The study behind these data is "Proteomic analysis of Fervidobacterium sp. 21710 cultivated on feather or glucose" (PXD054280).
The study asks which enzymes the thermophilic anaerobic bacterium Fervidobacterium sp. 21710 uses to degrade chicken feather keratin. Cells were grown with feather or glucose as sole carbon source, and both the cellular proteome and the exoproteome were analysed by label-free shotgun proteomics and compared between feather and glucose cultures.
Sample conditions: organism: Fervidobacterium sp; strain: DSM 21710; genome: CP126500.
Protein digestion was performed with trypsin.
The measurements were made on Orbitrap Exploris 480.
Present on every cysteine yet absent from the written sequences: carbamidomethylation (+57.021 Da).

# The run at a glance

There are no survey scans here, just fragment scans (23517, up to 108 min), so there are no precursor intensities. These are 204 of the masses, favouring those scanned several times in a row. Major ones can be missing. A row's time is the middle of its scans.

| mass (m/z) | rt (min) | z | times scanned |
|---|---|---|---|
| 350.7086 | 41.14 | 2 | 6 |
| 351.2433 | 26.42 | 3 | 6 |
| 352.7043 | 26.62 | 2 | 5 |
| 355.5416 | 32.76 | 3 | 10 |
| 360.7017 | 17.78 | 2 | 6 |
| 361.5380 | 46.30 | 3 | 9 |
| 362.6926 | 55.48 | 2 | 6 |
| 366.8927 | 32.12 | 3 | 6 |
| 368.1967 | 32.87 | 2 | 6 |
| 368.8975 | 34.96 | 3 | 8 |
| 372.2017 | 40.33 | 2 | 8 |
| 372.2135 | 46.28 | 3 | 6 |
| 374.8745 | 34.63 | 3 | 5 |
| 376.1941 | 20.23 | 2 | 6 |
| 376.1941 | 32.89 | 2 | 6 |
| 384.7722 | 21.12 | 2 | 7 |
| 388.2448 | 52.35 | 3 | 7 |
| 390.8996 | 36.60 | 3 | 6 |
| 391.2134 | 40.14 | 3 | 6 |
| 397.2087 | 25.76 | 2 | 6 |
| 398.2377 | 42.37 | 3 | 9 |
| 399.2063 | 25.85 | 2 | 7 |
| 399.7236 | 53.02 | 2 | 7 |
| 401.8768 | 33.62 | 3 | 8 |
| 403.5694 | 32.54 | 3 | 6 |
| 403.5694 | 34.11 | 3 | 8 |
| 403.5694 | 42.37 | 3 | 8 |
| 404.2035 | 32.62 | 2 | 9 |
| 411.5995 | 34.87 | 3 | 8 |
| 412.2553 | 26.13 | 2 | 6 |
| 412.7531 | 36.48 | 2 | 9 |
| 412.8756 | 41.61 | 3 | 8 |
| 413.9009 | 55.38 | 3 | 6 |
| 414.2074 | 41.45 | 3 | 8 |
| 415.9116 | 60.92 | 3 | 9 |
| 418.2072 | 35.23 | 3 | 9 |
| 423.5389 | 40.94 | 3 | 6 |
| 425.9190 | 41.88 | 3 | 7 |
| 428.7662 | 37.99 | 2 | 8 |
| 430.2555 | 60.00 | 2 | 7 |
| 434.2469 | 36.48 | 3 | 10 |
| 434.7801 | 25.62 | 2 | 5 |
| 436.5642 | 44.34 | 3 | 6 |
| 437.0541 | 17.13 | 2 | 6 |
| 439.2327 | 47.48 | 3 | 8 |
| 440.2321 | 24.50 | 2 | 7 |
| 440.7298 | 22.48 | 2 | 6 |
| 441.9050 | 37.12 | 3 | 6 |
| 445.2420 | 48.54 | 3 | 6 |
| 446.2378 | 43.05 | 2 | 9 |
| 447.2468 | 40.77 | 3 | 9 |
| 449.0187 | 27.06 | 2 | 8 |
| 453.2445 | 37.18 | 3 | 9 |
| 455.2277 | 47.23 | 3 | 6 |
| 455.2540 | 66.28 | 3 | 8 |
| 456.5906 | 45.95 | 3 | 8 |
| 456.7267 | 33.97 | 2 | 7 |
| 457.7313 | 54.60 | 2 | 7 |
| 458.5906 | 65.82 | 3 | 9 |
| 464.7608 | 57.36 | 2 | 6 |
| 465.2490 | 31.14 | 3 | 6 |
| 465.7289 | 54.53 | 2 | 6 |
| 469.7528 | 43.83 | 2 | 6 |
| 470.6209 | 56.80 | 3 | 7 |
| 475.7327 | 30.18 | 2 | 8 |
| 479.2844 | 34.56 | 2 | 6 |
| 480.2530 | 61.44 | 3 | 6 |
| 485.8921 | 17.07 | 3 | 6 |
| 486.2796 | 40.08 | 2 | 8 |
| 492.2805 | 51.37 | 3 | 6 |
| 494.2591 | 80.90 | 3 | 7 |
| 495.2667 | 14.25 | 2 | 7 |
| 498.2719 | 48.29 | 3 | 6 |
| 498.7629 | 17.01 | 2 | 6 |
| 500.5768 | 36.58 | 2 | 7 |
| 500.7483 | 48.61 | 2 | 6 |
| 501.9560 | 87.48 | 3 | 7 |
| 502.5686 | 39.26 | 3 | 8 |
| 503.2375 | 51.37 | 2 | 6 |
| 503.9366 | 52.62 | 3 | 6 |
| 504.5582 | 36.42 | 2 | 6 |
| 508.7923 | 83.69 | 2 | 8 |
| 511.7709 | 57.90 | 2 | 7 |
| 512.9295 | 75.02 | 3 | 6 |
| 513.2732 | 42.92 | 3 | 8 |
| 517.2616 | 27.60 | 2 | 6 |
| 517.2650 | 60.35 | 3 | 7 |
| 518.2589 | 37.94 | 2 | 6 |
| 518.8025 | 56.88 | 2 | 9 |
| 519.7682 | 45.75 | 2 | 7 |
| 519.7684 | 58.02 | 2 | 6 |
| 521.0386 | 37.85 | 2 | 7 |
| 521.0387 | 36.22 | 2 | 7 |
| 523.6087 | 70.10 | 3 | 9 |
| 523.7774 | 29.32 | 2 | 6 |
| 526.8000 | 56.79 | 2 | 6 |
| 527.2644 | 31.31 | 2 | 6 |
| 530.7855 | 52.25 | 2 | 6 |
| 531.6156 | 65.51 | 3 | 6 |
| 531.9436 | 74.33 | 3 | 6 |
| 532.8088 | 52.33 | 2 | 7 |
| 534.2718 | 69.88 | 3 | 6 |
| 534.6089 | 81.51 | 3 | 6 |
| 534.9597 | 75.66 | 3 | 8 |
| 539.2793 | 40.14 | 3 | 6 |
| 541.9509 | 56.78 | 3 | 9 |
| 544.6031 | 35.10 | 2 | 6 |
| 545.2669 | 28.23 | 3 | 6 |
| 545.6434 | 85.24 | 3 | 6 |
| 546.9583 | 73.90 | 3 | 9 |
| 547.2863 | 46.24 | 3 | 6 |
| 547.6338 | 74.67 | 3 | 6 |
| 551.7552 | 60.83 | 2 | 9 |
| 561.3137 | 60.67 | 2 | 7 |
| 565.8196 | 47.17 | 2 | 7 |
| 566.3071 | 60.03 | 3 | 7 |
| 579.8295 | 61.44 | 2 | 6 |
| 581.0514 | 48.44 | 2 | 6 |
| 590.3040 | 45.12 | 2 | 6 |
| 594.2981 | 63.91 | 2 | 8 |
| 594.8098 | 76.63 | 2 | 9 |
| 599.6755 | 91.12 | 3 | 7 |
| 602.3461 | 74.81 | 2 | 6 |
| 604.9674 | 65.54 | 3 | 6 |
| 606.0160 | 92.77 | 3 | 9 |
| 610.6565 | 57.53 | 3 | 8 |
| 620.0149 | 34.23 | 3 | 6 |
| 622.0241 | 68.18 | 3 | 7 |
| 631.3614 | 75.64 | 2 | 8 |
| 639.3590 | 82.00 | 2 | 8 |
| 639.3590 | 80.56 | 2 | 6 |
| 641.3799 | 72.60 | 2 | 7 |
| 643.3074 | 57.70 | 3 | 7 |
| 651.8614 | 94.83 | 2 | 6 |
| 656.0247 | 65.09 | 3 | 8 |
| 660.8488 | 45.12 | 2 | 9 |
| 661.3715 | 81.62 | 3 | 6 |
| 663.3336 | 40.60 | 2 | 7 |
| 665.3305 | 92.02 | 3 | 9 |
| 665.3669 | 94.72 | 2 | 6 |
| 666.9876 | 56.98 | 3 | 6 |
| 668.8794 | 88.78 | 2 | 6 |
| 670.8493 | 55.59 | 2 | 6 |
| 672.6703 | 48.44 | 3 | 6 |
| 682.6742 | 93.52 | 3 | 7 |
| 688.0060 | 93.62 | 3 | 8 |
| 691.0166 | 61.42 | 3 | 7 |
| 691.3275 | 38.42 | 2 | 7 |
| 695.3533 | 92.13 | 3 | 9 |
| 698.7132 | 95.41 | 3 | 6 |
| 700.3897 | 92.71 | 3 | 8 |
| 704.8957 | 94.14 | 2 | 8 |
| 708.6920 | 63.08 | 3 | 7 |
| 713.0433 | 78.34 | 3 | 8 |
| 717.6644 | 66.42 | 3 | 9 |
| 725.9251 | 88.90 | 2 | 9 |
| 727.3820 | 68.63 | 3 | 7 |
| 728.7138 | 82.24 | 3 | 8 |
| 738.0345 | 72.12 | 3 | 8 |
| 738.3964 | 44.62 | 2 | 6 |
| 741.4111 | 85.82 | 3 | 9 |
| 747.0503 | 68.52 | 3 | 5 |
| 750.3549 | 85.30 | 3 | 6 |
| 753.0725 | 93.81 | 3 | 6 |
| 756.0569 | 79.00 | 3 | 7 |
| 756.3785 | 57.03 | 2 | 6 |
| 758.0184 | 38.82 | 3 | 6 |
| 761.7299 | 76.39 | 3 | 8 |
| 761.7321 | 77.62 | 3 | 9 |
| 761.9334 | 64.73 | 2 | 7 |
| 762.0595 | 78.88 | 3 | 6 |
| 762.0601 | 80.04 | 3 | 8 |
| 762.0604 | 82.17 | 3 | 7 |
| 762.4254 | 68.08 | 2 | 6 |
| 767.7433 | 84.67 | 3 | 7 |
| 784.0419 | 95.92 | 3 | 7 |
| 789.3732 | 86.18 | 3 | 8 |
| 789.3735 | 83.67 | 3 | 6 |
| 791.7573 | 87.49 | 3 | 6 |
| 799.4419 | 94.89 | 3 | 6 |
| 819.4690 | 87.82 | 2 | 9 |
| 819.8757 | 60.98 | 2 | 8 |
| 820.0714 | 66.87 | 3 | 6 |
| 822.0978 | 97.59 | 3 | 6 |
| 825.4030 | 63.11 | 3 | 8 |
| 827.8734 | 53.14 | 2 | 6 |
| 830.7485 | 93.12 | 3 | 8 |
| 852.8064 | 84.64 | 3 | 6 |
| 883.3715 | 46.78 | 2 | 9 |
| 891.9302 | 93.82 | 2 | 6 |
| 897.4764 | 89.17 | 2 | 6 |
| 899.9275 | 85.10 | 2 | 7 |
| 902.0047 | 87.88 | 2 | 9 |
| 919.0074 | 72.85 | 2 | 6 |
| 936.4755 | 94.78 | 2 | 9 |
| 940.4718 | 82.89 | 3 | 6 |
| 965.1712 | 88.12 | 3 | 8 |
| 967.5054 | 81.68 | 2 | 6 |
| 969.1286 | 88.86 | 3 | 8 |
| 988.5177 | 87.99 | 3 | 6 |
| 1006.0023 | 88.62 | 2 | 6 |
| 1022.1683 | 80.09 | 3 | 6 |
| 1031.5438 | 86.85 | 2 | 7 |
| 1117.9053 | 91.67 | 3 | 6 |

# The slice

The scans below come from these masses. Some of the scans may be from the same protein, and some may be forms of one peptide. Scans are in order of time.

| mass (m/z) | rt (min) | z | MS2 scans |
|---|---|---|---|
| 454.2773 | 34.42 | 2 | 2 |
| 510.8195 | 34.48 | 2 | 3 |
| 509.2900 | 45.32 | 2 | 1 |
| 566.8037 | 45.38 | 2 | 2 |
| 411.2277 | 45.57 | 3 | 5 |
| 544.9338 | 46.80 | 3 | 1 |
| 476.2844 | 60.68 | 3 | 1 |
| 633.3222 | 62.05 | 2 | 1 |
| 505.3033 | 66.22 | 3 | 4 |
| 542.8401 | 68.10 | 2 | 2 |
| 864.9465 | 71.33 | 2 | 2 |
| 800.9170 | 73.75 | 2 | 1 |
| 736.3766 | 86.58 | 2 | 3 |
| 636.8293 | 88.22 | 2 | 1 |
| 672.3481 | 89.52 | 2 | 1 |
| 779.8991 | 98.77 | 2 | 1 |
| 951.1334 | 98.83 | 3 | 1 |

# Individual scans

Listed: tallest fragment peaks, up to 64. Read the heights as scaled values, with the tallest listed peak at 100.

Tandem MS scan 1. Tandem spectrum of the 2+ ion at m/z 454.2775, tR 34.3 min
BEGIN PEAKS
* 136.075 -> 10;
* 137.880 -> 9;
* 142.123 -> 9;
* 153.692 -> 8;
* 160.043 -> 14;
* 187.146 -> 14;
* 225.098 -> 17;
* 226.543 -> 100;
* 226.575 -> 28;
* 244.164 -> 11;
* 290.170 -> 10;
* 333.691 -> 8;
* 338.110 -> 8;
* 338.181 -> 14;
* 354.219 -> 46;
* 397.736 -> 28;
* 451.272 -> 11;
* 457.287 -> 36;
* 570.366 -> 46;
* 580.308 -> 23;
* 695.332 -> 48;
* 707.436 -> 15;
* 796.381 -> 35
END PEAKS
Explained peaks: 244.164 (y(2)), 338.181 (b(3)), 354.219 (y(6)²⁺), 397.736 (y(7)²⁺), 451.272 (b(4)), 457.287 (y(4)), 570.366 (y(5)), 707.436 (y(6))
Candidate peptides:
1. LSHLGRPK | confident

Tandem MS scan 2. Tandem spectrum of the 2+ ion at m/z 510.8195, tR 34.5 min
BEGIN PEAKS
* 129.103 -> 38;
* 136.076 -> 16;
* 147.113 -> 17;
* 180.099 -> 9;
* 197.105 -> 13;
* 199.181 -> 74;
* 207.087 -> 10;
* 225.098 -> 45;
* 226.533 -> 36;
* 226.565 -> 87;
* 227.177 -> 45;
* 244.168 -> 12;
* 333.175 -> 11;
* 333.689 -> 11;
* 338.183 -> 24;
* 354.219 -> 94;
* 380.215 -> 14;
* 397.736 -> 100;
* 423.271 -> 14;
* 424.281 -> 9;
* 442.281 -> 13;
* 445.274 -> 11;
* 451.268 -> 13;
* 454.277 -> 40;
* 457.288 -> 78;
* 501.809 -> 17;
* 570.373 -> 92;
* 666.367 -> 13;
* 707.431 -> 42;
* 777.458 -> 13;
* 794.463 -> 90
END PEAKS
Compared with scan 1, this peptide measures about 113.08 Da heavier. The peaks in common include that scan's y(2), y(4), y(5), y(6), y(6)²⁺ and y(7)²⁺. Shifted by that mass: that scan's b(3) to 451.268 (b(4) here).
Explained peaks: 129.103 (y(1)-H2O), 147.113 (y(1)), 197.105 (SH-CO internal), 199.181 (a(2)), 207.087 (SH-H2O internal), 225.098 (SH internal), 227.177 (b(2)), 244.168 (y(2)), 338.183 (LSH internal), 354.219 (y(6)²⁺), 397.736 (y(7)²⁺), 423.271 (a(4)), 445.274 (y(8)-H2O²⁺), 451.268 (b(4)), 454.277 (y(8)²⁺), 457.288 (y(4)), 501.809 (precursor-H2O²⁺), 570.373 (y(5)), 707.431 (y(6)), 794.463 (y(7))
Candidate peptides:
1. LLSHLGRPK | confident

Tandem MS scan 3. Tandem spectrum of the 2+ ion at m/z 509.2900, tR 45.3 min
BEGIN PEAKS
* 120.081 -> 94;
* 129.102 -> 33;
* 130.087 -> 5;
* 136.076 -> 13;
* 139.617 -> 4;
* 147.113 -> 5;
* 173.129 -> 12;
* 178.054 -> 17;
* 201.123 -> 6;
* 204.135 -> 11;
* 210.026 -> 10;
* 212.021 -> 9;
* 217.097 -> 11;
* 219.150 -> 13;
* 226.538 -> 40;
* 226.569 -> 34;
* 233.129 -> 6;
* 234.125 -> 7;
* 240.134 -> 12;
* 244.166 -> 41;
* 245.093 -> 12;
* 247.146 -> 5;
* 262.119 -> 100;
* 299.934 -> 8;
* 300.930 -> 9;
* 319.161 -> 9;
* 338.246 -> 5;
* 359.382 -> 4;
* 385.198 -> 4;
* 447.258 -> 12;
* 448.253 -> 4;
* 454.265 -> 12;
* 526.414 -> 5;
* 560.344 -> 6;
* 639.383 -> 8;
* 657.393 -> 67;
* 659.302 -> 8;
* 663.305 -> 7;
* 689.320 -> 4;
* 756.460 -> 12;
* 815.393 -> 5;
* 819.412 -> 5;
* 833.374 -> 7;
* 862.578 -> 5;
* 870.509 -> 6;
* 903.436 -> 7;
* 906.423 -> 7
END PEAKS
Explained peaks: 120.081 (imm. F), 129.102 (y(1)-H2O), 130.087 (y(1)-NH3), 147.113 (y(1)), 204.135 (y(2)), 234.125 (a(2)), 245.093 (b(2)-NH3), 262.119 (b(2)), 319.161 (y(3)), 447.258 (y(4)), 454.265 (PLKD internal), 560.344 (y(5)), 639.383 (y(6)-H2O), 657.393 (y(6)), 756.460 (y(7)), 870.509 (y(8))
Candidate peptides:
1. FNVPLKDGK | confident

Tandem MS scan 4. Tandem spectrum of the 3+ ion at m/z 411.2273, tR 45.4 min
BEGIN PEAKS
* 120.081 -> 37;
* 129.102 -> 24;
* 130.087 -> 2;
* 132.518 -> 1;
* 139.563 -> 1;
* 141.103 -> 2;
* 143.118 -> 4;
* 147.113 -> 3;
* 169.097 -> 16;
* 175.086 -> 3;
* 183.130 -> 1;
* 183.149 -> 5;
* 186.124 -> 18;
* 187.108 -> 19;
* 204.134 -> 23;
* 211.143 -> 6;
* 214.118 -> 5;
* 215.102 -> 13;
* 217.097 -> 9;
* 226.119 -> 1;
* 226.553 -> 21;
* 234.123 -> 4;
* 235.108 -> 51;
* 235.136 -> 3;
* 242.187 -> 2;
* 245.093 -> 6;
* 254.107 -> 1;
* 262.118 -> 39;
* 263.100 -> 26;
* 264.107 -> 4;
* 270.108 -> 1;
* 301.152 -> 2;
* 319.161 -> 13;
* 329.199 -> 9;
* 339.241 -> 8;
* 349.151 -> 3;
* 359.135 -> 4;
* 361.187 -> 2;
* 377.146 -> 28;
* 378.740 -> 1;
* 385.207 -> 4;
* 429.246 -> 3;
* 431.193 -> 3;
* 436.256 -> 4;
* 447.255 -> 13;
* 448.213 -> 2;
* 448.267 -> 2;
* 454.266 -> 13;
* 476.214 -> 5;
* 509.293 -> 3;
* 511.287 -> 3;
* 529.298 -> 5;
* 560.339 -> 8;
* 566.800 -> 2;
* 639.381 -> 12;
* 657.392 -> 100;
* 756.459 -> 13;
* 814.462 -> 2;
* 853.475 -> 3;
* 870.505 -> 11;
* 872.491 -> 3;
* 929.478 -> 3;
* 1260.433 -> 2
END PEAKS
Compared with scan 3, this peptide measures about 214.09 Da heavier. Recurring here: scan 3's y(1), y(2), y(3), y(4), y(5), y(6), y(7) and y(8). Shifted by that mass: scan 3's b(2) to 476.214 (b(4) here).
Explained peaks: 120.081 (imm. F), 129.102 (y(1)-H2O), 130.087 (y(1)-NH3), 147.113 (y(1)), 183.149 (PL-CO internal), 186.124 (y(2)-H2O), 187.108 (a(2)), 204.134 (y(2)), 211.143 (PL internal), 214.118 (NV internal), 215.102 (b(2)), 234.123 (FN-CO internal), 235.108 (DF-CO internal), 242.187 (LK internal), 262.118 (FN internal), 263.100 (DF internal), 301.152 (y(3)-H2O), 319.161 (y(3)), 329.199 (y(6)²⁺), 339.241 (PLK internal), 361.187 (FNV internal), 377.146 (DFN internal), 429.246 (y(4)-H2O), 447.255 (y(4)), 454.266 (PLKD internal), 476.214 (b(4)), 509.293 (y(9)²⁺), 511.287 (PLKDG internal), 560.339 (y(5)), 566.800 (y(10)²⁺), 639.381 (y(6)-H2O), 657.392 (y(6)), 756.459 (y(7)), 853.475 (y(8)-NH3), 870.505 (y(8))
Candidate peptides:
1. VDFNVPLKDGK | confident

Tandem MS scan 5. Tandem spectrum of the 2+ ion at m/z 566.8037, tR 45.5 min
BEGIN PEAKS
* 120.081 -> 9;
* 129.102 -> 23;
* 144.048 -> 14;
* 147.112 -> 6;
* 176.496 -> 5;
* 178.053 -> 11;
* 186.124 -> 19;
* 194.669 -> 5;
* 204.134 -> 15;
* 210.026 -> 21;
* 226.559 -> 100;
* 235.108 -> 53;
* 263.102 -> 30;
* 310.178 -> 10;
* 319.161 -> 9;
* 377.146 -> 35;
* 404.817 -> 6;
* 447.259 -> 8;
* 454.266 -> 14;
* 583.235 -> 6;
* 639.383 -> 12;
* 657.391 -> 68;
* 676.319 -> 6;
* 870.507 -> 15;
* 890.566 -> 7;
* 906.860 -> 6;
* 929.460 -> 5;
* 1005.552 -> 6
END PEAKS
Relative to scan 4, the neutral mass is about 99.07 Da lighter. The peaks in common include scan 4's y(1), y(2), y(3), y(4), y(6) and y(8). Shifted by that mass: scan 4's b(4) to 377.146 (b(3) here).
Explained peaks: 120.081 (imm. F), 129.102 (y(1)-H2O), 147.112 (y(1)), 186.124 (y(2)-H2O), 204.134 (y(2)), 235.108 (a(2)), 263.102 (b(2)), 319.161 (y(3)), 377.146 (b(3)), 447.259 (y(4)), 454.266 (PLKD internal), 639.383 (y(6)-H2O), 657.391 (y(6)), 870.507 (y(8)), 929.460 (b(8))
Candidate peptides:
1. DFNVPLKDGK | confident

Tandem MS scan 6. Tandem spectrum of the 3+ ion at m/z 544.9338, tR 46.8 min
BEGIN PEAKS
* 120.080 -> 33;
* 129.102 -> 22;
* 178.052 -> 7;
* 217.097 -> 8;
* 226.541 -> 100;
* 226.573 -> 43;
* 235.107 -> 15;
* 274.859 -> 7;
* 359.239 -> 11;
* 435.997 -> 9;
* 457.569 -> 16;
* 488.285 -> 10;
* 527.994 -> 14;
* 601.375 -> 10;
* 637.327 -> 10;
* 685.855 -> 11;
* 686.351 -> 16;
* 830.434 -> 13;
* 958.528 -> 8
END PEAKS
Explained peaks: 120.080 (imm. F), 235.107 (a(2)), 359.239 (y(3)), 457.569 (y(12)³⁺), 488.285 (y(4)), 601.375 (y(5)), 637.327 (y(11)²⁺), 685.855 (y(12)²⁺), 686.351 (y(12)²⁺+i), 830.434 (y(7)), 958.528 (y(8))
Candidate peptides:
1. FDPGEEKNDLELAR | confident

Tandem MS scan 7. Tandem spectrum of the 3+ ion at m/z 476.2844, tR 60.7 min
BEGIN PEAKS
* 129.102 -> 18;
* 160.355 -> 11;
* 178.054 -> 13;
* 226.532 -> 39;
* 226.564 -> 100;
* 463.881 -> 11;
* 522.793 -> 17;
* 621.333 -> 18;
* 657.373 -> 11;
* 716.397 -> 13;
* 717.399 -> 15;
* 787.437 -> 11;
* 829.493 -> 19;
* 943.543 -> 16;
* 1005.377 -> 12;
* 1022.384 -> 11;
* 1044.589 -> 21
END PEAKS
Explained peaks: 522.793 (y(9)²⁺), 657.373 (y(12)²⁺), 716.397 (y(6)), 829.493 (y(7)), 943.543 (y(8)), 1044.589 (y(9))
Candidate peptides:
1. IGVITNLLNKADR | probable

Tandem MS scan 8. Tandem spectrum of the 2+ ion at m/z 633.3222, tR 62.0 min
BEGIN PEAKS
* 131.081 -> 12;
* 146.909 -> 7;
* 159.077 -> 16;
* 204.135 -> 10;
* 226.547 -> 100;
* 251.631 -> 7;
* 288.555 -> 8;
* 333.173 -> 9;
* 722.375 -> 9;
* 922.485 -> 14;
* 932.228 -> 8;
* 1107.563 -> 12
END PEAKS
Explained peaks: 131.081 (a(2)), 159.077 (b(2)), 204.135 (y(2)), 333.173 (y(3)), 722.375 (y(6)), 922.485 (y(8)), 1107.563 (y(11))
Candidate peptides:
1. TGGGASLEFLEGK | probable

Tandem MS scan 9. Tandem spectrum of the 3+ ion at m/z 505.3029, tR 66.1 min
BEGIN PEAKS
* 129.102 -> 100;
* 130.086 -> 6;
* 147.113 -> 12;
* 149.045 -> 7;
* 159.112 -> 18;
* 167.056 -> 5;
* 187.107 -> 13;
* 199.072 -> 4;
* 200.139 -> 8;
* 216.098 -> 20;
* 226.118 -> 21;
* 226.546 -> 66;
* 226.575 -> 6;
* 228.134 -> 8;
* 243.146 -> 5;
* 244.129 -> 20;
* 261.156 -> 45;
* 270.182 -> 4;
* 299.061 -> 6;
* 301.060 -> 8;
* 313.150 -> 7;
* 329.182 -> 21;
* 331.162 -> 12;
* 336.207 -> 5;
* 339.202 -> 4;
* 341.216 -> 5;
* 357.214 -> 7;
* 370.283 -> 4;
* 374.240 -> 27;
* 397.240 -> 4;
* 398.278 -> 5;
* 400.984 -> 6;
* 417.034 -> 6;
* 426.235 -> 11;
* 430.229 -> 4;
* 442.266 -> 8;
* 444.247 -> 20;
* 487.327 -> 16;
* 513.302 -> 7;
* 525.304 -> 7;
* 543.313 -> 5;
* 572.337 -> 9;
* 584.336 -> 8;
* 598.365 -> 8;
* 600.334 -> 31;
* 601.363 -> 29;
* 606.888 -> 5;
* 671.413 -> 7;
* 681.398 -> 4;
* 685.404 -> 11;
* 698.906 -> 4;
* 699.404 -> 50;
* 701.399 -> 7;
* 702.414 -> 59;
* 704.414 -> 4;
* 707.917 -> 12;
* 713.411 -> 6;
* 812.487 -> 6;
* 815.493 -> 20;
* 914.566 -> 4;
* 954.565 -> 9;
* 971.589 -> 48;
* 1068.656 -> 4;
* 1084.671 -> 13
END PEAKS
Explained peaks: 129.102 (y(1)-H2O), 130.086 (y(1)-NH3), 147.113 (y(1)), 159.112 (a(2)), 187.107 (b(2)), 200.139 (NL-CO internal), 216.098 (TN internal), 228.134 (NL internal), 243.146 (y(2)-H2O), 244.129 (y(2)-NH3), 261.156 (y(2)), 270.182 (IGV internal), 313.150 (SDK-H2O internal), 329.182 (ITN internal), 331.162 (SDK internal), 341.216 (NLL internal), 357.214 (y(3)-NH3), 374.240 (y(3)), 398.278 (KIGV internal), 430.229 (b(4)), 442.266 (ITNL internal), 444.247 (SDKI internal), 487.327 (y(4)), 525.304 (b(5)-H2O), 543.313 (b(5)), 572.337 (a(6)), 584.336 (y(5)-NH3), 600.334 (b(6)), 601.363 (y(5)), 606.888 (y(11)²⁺), 671.413 (a(7)), 681.398 (b(7)-H2O), 698.906 (y(13)-H2O²⁺), 699.404 (b(7)), 702.414 (y(6)), 707.917 (y(13)²⁺), 812.487 (b(8)), 815.493 (y(7)), 914.566 (y(8)), 954.565 (y(9)-NH3), 971.589 (y(9)), 1084.671 (y(10))
Candidate peptides:
1. VSDKIGVITNLLNK | confident

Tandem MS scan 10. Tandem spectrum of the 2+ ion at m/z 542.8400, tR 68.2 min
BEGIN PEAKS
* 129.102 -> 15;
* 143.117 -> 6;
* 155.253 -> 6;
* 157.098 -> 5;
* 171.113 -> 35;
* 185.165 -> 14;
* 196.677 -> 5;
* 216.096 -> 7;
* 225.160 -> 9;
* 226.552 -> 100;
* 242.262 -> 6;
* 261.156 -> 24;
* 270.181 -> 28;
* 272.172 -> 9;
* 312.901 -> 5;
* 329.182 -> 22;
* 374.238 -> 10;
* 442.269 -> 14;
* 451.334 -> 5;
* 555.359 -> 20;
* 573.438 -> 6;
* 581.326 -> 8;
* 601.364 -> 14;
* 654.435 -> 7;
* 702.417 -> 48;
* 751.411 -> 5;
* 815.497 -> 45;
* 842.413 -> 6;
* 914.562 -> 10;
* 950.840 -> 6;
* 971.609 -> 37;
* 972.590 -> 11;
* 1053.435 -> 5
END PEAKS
Compared with scan 7, this peptide measures about 342.17 Da lighter. Moved by the same mass: scan 7's y(6) to 374.238 (y(3) here), y(8) to 601.364 (y(5) here), y(9) to 702.417 (y(6) here).
Explained peaks: 129.102 (y(1)-H2O), 143.117 (a(2)), 157.098 (GV internal), 171.113 (b(2)), 216.096 (TN internal), 261.156 (y(2)), 270.181 (b(3)), 329.182 (ITN internal), 374.238 (y(3)), 442.269 (ITNL internal), 581.326 (b(6)-NH3), 601.364 (y(5)), 702.417 (y(6)), 815.497 (y(7)), 914.562 (y(8))
Candidate peptides:
1. IGVITNLLNK | confident

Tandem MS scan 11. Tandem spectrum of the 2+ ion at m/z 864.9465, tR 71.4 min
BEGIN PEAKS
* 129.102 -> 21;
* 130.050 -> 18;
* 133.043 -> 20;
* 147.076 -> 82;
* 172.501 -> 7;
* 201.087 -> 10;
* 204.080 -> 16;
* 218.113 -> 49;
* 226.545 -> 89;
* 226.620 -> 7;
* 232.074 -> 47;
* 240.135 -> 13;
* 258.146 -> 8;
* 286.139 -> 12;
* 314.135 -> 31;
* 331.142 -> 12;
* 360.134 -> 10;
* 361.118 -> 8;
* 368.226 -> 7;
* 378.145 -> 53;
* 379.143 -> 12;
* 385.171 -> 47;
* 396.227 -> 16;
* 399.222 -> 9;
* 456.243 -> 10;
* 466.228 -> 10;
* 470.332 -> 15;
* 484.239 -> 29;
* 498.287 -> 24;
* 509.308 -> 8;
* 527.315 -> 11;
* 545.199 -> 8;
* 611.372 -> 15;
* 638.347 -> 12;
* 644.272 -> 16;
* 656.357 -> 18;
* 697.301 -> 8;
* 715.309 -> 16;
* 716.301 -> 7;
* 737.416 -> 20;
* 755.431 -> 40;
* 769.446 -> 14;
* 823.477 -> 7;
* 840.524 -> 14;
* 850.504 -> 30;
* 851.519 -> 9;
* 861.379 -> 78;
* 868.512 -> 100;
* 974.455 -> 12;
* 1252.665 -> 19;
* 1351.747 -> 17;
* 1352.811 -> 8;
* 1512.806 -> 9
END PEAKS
Explained peaks: 130.050 (y(1)-NH3), 133.043 (imm. C(cam)), 147.076 (y(1)), 201.087 (y(2)-NH3), 204.080 (CA-CO internal), 218.113 (y(2)), 232.074 (CA internal), 240.135 (b(2)-H2O), 258.146 (b(2)), 286.139 (GVE internal), 314.135 (PTD internal), 331.142 (AVC internal), 360.134 (y(3)-H2O), 361.118 (y(3)-NH3), 378.145 (y(3)), 385.171 (PTDA internal), 396.227 (b(4)-H2O), 399.222 (GVEL internal), 484.239 (PTDAV internal), 638.347 (b(6)-H2O), 644.272 (PTDAVC internal), 656.357 (b(6)), 737.416 (b(7)-H2O), 755.431 (b(7)), 850.504 (b(8)-H2O), 861.379 (y(8)), 868.512 (b(8)), 974.455 (y(9)), 1252.665 (b(12)), 1351.747 (b(13))
Candidate peptides:
1. EKGVELVIPTDAVCAQ | probable

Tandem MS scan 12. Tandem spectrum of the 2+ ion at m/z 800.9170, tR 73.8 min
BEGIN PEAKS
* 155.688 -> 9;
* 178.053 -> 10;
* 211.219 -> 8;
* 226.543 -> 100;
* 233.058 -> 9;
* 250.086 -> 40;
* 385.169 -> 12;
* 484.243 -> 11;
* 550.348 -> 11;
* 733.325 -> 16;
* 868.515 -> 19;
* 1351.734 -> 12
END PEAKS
Against scan 11, this peptide measures about 128.06 Da lighter. The peaks in common include scan 11's b(8) and b(13). Moved by the same mass: scan 11's y(3) to 250.086 (y(2) here), y(8) to 733.325 (y(7) here).
Explained peaks: 250.086 (y(2)), 385.169 (PTDA internal), 484.243 (PTDAV internal), 733.325 (y(7)), 868.515 (b(8)), 1351.734 (b(13))
Candidate peptides:
1. EKGVELVIPTDAVCA | possible

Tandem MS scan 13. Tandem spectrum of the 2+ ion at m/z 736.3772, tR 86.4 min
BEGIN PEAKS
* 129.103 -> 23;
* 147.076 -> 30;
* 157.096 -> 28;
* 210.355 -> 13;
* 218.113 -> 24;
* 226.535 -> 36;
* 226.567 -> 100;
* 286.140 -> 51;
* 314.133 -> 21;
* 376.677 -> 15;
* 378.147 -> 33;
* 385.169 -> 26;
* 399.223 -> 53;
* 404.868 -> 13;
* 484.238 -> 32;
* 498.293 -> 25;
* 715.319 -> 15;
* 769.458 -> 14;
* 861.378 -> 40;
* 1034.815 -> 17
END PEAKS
Relative to scan 11, this peptide measures about 257.14 Da lighter. The peaks in common include that scan's y(1), y(2), y(3) and y(8). Shifted by that mass: scan 11's b(6) to 399.223 (b(4) here), b(7) to 498.293 (b(5) here).
Explained peaks: 129.103 (a(2)), 147.076 (y(1)), 157.096 (b(2)), 218.113 (y(2)), 286.140 (b(3)), 314.133 (PTD internal), 378.147 (y(3)), 385.169 (PTDA internal), 399.223 (b(4)), 484.238 (PTDAV internal), 498.293 (b(5)), 861.378 (y(8))
Candidate peptides:
1. GVELVIPTDAVCAQ | confident

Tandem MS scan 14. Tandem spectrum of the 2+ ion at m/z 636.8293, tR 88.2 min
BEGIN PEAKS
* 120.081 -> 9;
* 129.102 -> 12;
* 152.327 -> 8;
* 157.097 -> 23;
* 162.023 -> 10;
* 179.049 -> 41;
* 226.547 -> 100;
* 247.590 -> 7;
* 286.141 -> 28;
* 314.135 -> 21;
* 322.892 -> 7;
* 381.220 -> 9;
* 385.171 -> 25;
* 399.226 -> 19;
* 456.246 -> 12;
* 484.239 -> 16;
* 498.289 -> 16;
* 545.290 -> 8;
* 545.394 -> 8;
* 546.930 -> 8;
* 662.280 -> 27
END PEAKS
Compared with scan 13, the neutral mass is about 199.10 Da lighter. Recurring here: that scan's b(2), b(3), b(4) and b(5). Moved by the same mass: scan 13's y(3) to 179.049 (y(1) here), y(8) to 662.280 (y(6) here).
Explained peaks: 129.102 (a(2)), 157.097 (b(2)), 179.049 (y(1)), 286.141 (b(3)), 314.135 (PTD internal), 381.220 (b(4)-H2O), 385.171 (PTDA internal), 399.226 (b(4)), 484.239 (PTDAV internal), 498.289 (b(5)), 662.280 (y(6))
Candidate peptides:
1. GVELVIPTDAVC | confident

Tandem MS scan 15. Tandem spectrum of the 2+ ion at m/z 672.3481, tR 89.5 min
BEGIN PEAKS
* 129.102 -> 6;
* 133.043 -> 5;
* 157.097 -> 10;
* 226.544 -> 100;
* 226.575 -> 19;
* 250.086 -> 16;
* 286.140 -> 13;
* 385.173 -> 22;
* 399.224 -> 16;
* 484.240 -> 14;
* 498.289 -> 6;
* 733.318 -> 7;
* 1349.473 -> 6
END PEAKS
Against scan 14, the neutral mass is about 71.04 Da heavier. Shared peaks include scan 14's b(2), b(3), b(4) and b(5). Shifted by that mass: that scan's y(1) to 250.086 (y(2) here), y(6) to 733.318 (y(7) here).
Explained peaks: 129.102 (a(2)), 133.043 (imm. C(cam)), 157.097 (b(2)), 250.086 (y(2)), 286.140 (b(3)), 385.173 (PTDA internal), 399.224 (b(4)), 484.240 (PTDAV internal), 498.289 (b(5)), 733.318 (y(7))
Candidate peptides:
1. GVELVIPTDAVCA | confident

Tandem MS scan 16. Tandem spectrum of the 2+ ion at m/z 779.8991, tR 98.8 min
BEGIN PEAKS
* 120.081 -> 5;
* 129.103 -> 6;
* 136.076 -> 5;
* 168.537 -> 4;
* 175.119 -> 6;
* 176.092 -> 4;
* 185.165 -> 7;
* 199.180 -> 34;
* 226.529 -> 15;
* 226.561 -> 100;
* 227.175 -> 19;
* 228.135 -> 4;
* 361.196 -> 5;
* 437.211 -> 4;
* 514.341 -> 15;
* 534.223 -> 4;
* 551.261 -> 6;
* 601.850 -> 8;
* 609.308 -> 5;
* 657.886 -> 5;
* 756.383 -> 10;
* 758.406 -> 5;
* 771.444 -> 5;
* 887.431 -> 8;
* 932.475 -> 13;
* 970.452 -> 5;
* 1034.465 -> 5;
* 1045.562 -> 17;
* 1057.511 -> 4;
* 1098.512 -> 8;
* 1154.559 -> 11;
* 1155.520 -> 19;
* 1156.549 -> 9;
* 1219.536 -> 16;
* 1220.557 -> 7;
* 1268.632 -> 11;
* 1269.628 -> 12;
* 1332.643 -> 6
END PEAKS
Explained peaks: 120.081 (imm. F), 175.119 (y(1)), 199.180 (a(2)), 227.175 (b(2)), 228.135 (IGG internal), 361.196 (y(2)), 609.308 (y(4)), 756.383 (y(5)), 887.431 (y(6)), 932.475 (b(9)-H2O), 1034.465 (y(7)), 1098.512 (y(9)-CH4SO), 1219.536 (y(10)), 1268.632 (y(11)-CH4SO), 1269.628 (y(11)-CH4SO+i), 1332.643 (y(11))
Candidate peptides:
1. IIIGGAM[Oxidation]MFTFWR | probable
2. IIIGGAMM[Oxidation]FTFWR | unlikely
Localization is not certain.

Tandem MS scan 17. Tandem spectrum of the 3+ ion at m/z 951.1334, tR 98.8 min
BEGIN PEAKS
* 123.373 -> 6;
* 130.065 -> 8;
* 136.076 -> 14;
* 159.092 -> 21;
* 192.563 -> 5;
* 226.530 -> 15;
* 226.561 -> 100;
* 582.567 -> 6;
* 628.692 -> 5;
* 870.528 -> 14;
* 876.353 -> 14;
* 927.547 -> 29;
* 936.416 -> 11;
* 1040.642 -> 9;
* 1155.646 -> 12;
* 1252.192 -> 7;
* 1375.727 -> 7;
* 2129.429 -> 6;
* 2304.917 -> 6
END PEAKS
Explained peaks: 136.076 (imm. Y), 159.092 (imm. W), 870.528 (y(8)), 927.547 (y(9)), 936.416 (b(8)), 1040.642 (y(10)), 1155.646 (y(11)), 1375.727 (y(13))
Candidate peptides:
1. VFTCEEGIPEGWAGYDIGPASIELIK | possible

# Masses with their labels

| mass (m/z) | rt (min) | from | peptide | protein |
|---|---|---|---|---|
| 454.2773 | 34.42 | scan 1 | LSHLGRPK | pgk |
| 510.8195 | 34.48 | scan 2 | LLSHLGRPK | pgk |
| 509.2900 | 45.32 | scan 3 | FNVPLKDGK | pgk |
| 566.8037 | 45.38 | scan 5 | DFNVPLKDGK | pgk |
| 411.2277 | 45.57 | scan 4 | VDFNVPLKDGK | pgk |
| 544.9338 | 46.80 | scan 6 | FDPGEEKNDLELAR | pgk |
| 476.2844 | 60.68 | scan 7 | IGVITNLLNKADR | pgk |
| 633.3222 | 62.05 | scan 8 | TGGGASLEFLEGK | pgk |
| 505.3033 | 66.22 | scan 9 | VSDKIGVITNLLNK | pgk |
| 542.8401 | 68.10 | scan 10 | IGVITNLLNK | pgk |
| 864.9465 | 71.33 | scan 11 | EKGVELVIPTDAVCAQ | pgk |
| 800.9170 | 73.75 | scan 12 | EKGVELVIPTDAVCA (uncertain) | pgk, if the peptide is right |
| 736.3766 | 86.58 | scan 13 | GVELVIPTDAVCAQ | pgk |
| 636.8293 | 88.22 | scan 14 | GVELVIPTDAVC | pgk |
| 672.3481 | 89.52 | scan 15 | GVELVIPTDAVCA | pgk |
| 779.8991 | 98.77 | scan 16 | IIIGGAM[Oxidation]MFTFWR (site uncertain) | pgk |
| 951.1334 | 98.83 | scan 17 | VFTCEEGIPEGWAGYDIGPASIELIK (uncertain) | pgk, if the peptide is right |

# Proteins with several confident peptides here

- Scans 1, 2, 3, 4, 5, 6, 7, 8, 9, 10, 11, 13, 14, 15 and 16: 15 peptides of Phosphoglycerate kinase (pgk, A0A7V4KCE6, Fervidobacterium pennivorans). These scans cover residues 20-30, 56-64, 119-132, 198-227, 255-270 and 374-386 of its 399 residues. Scans 12 and 17 may belong here too.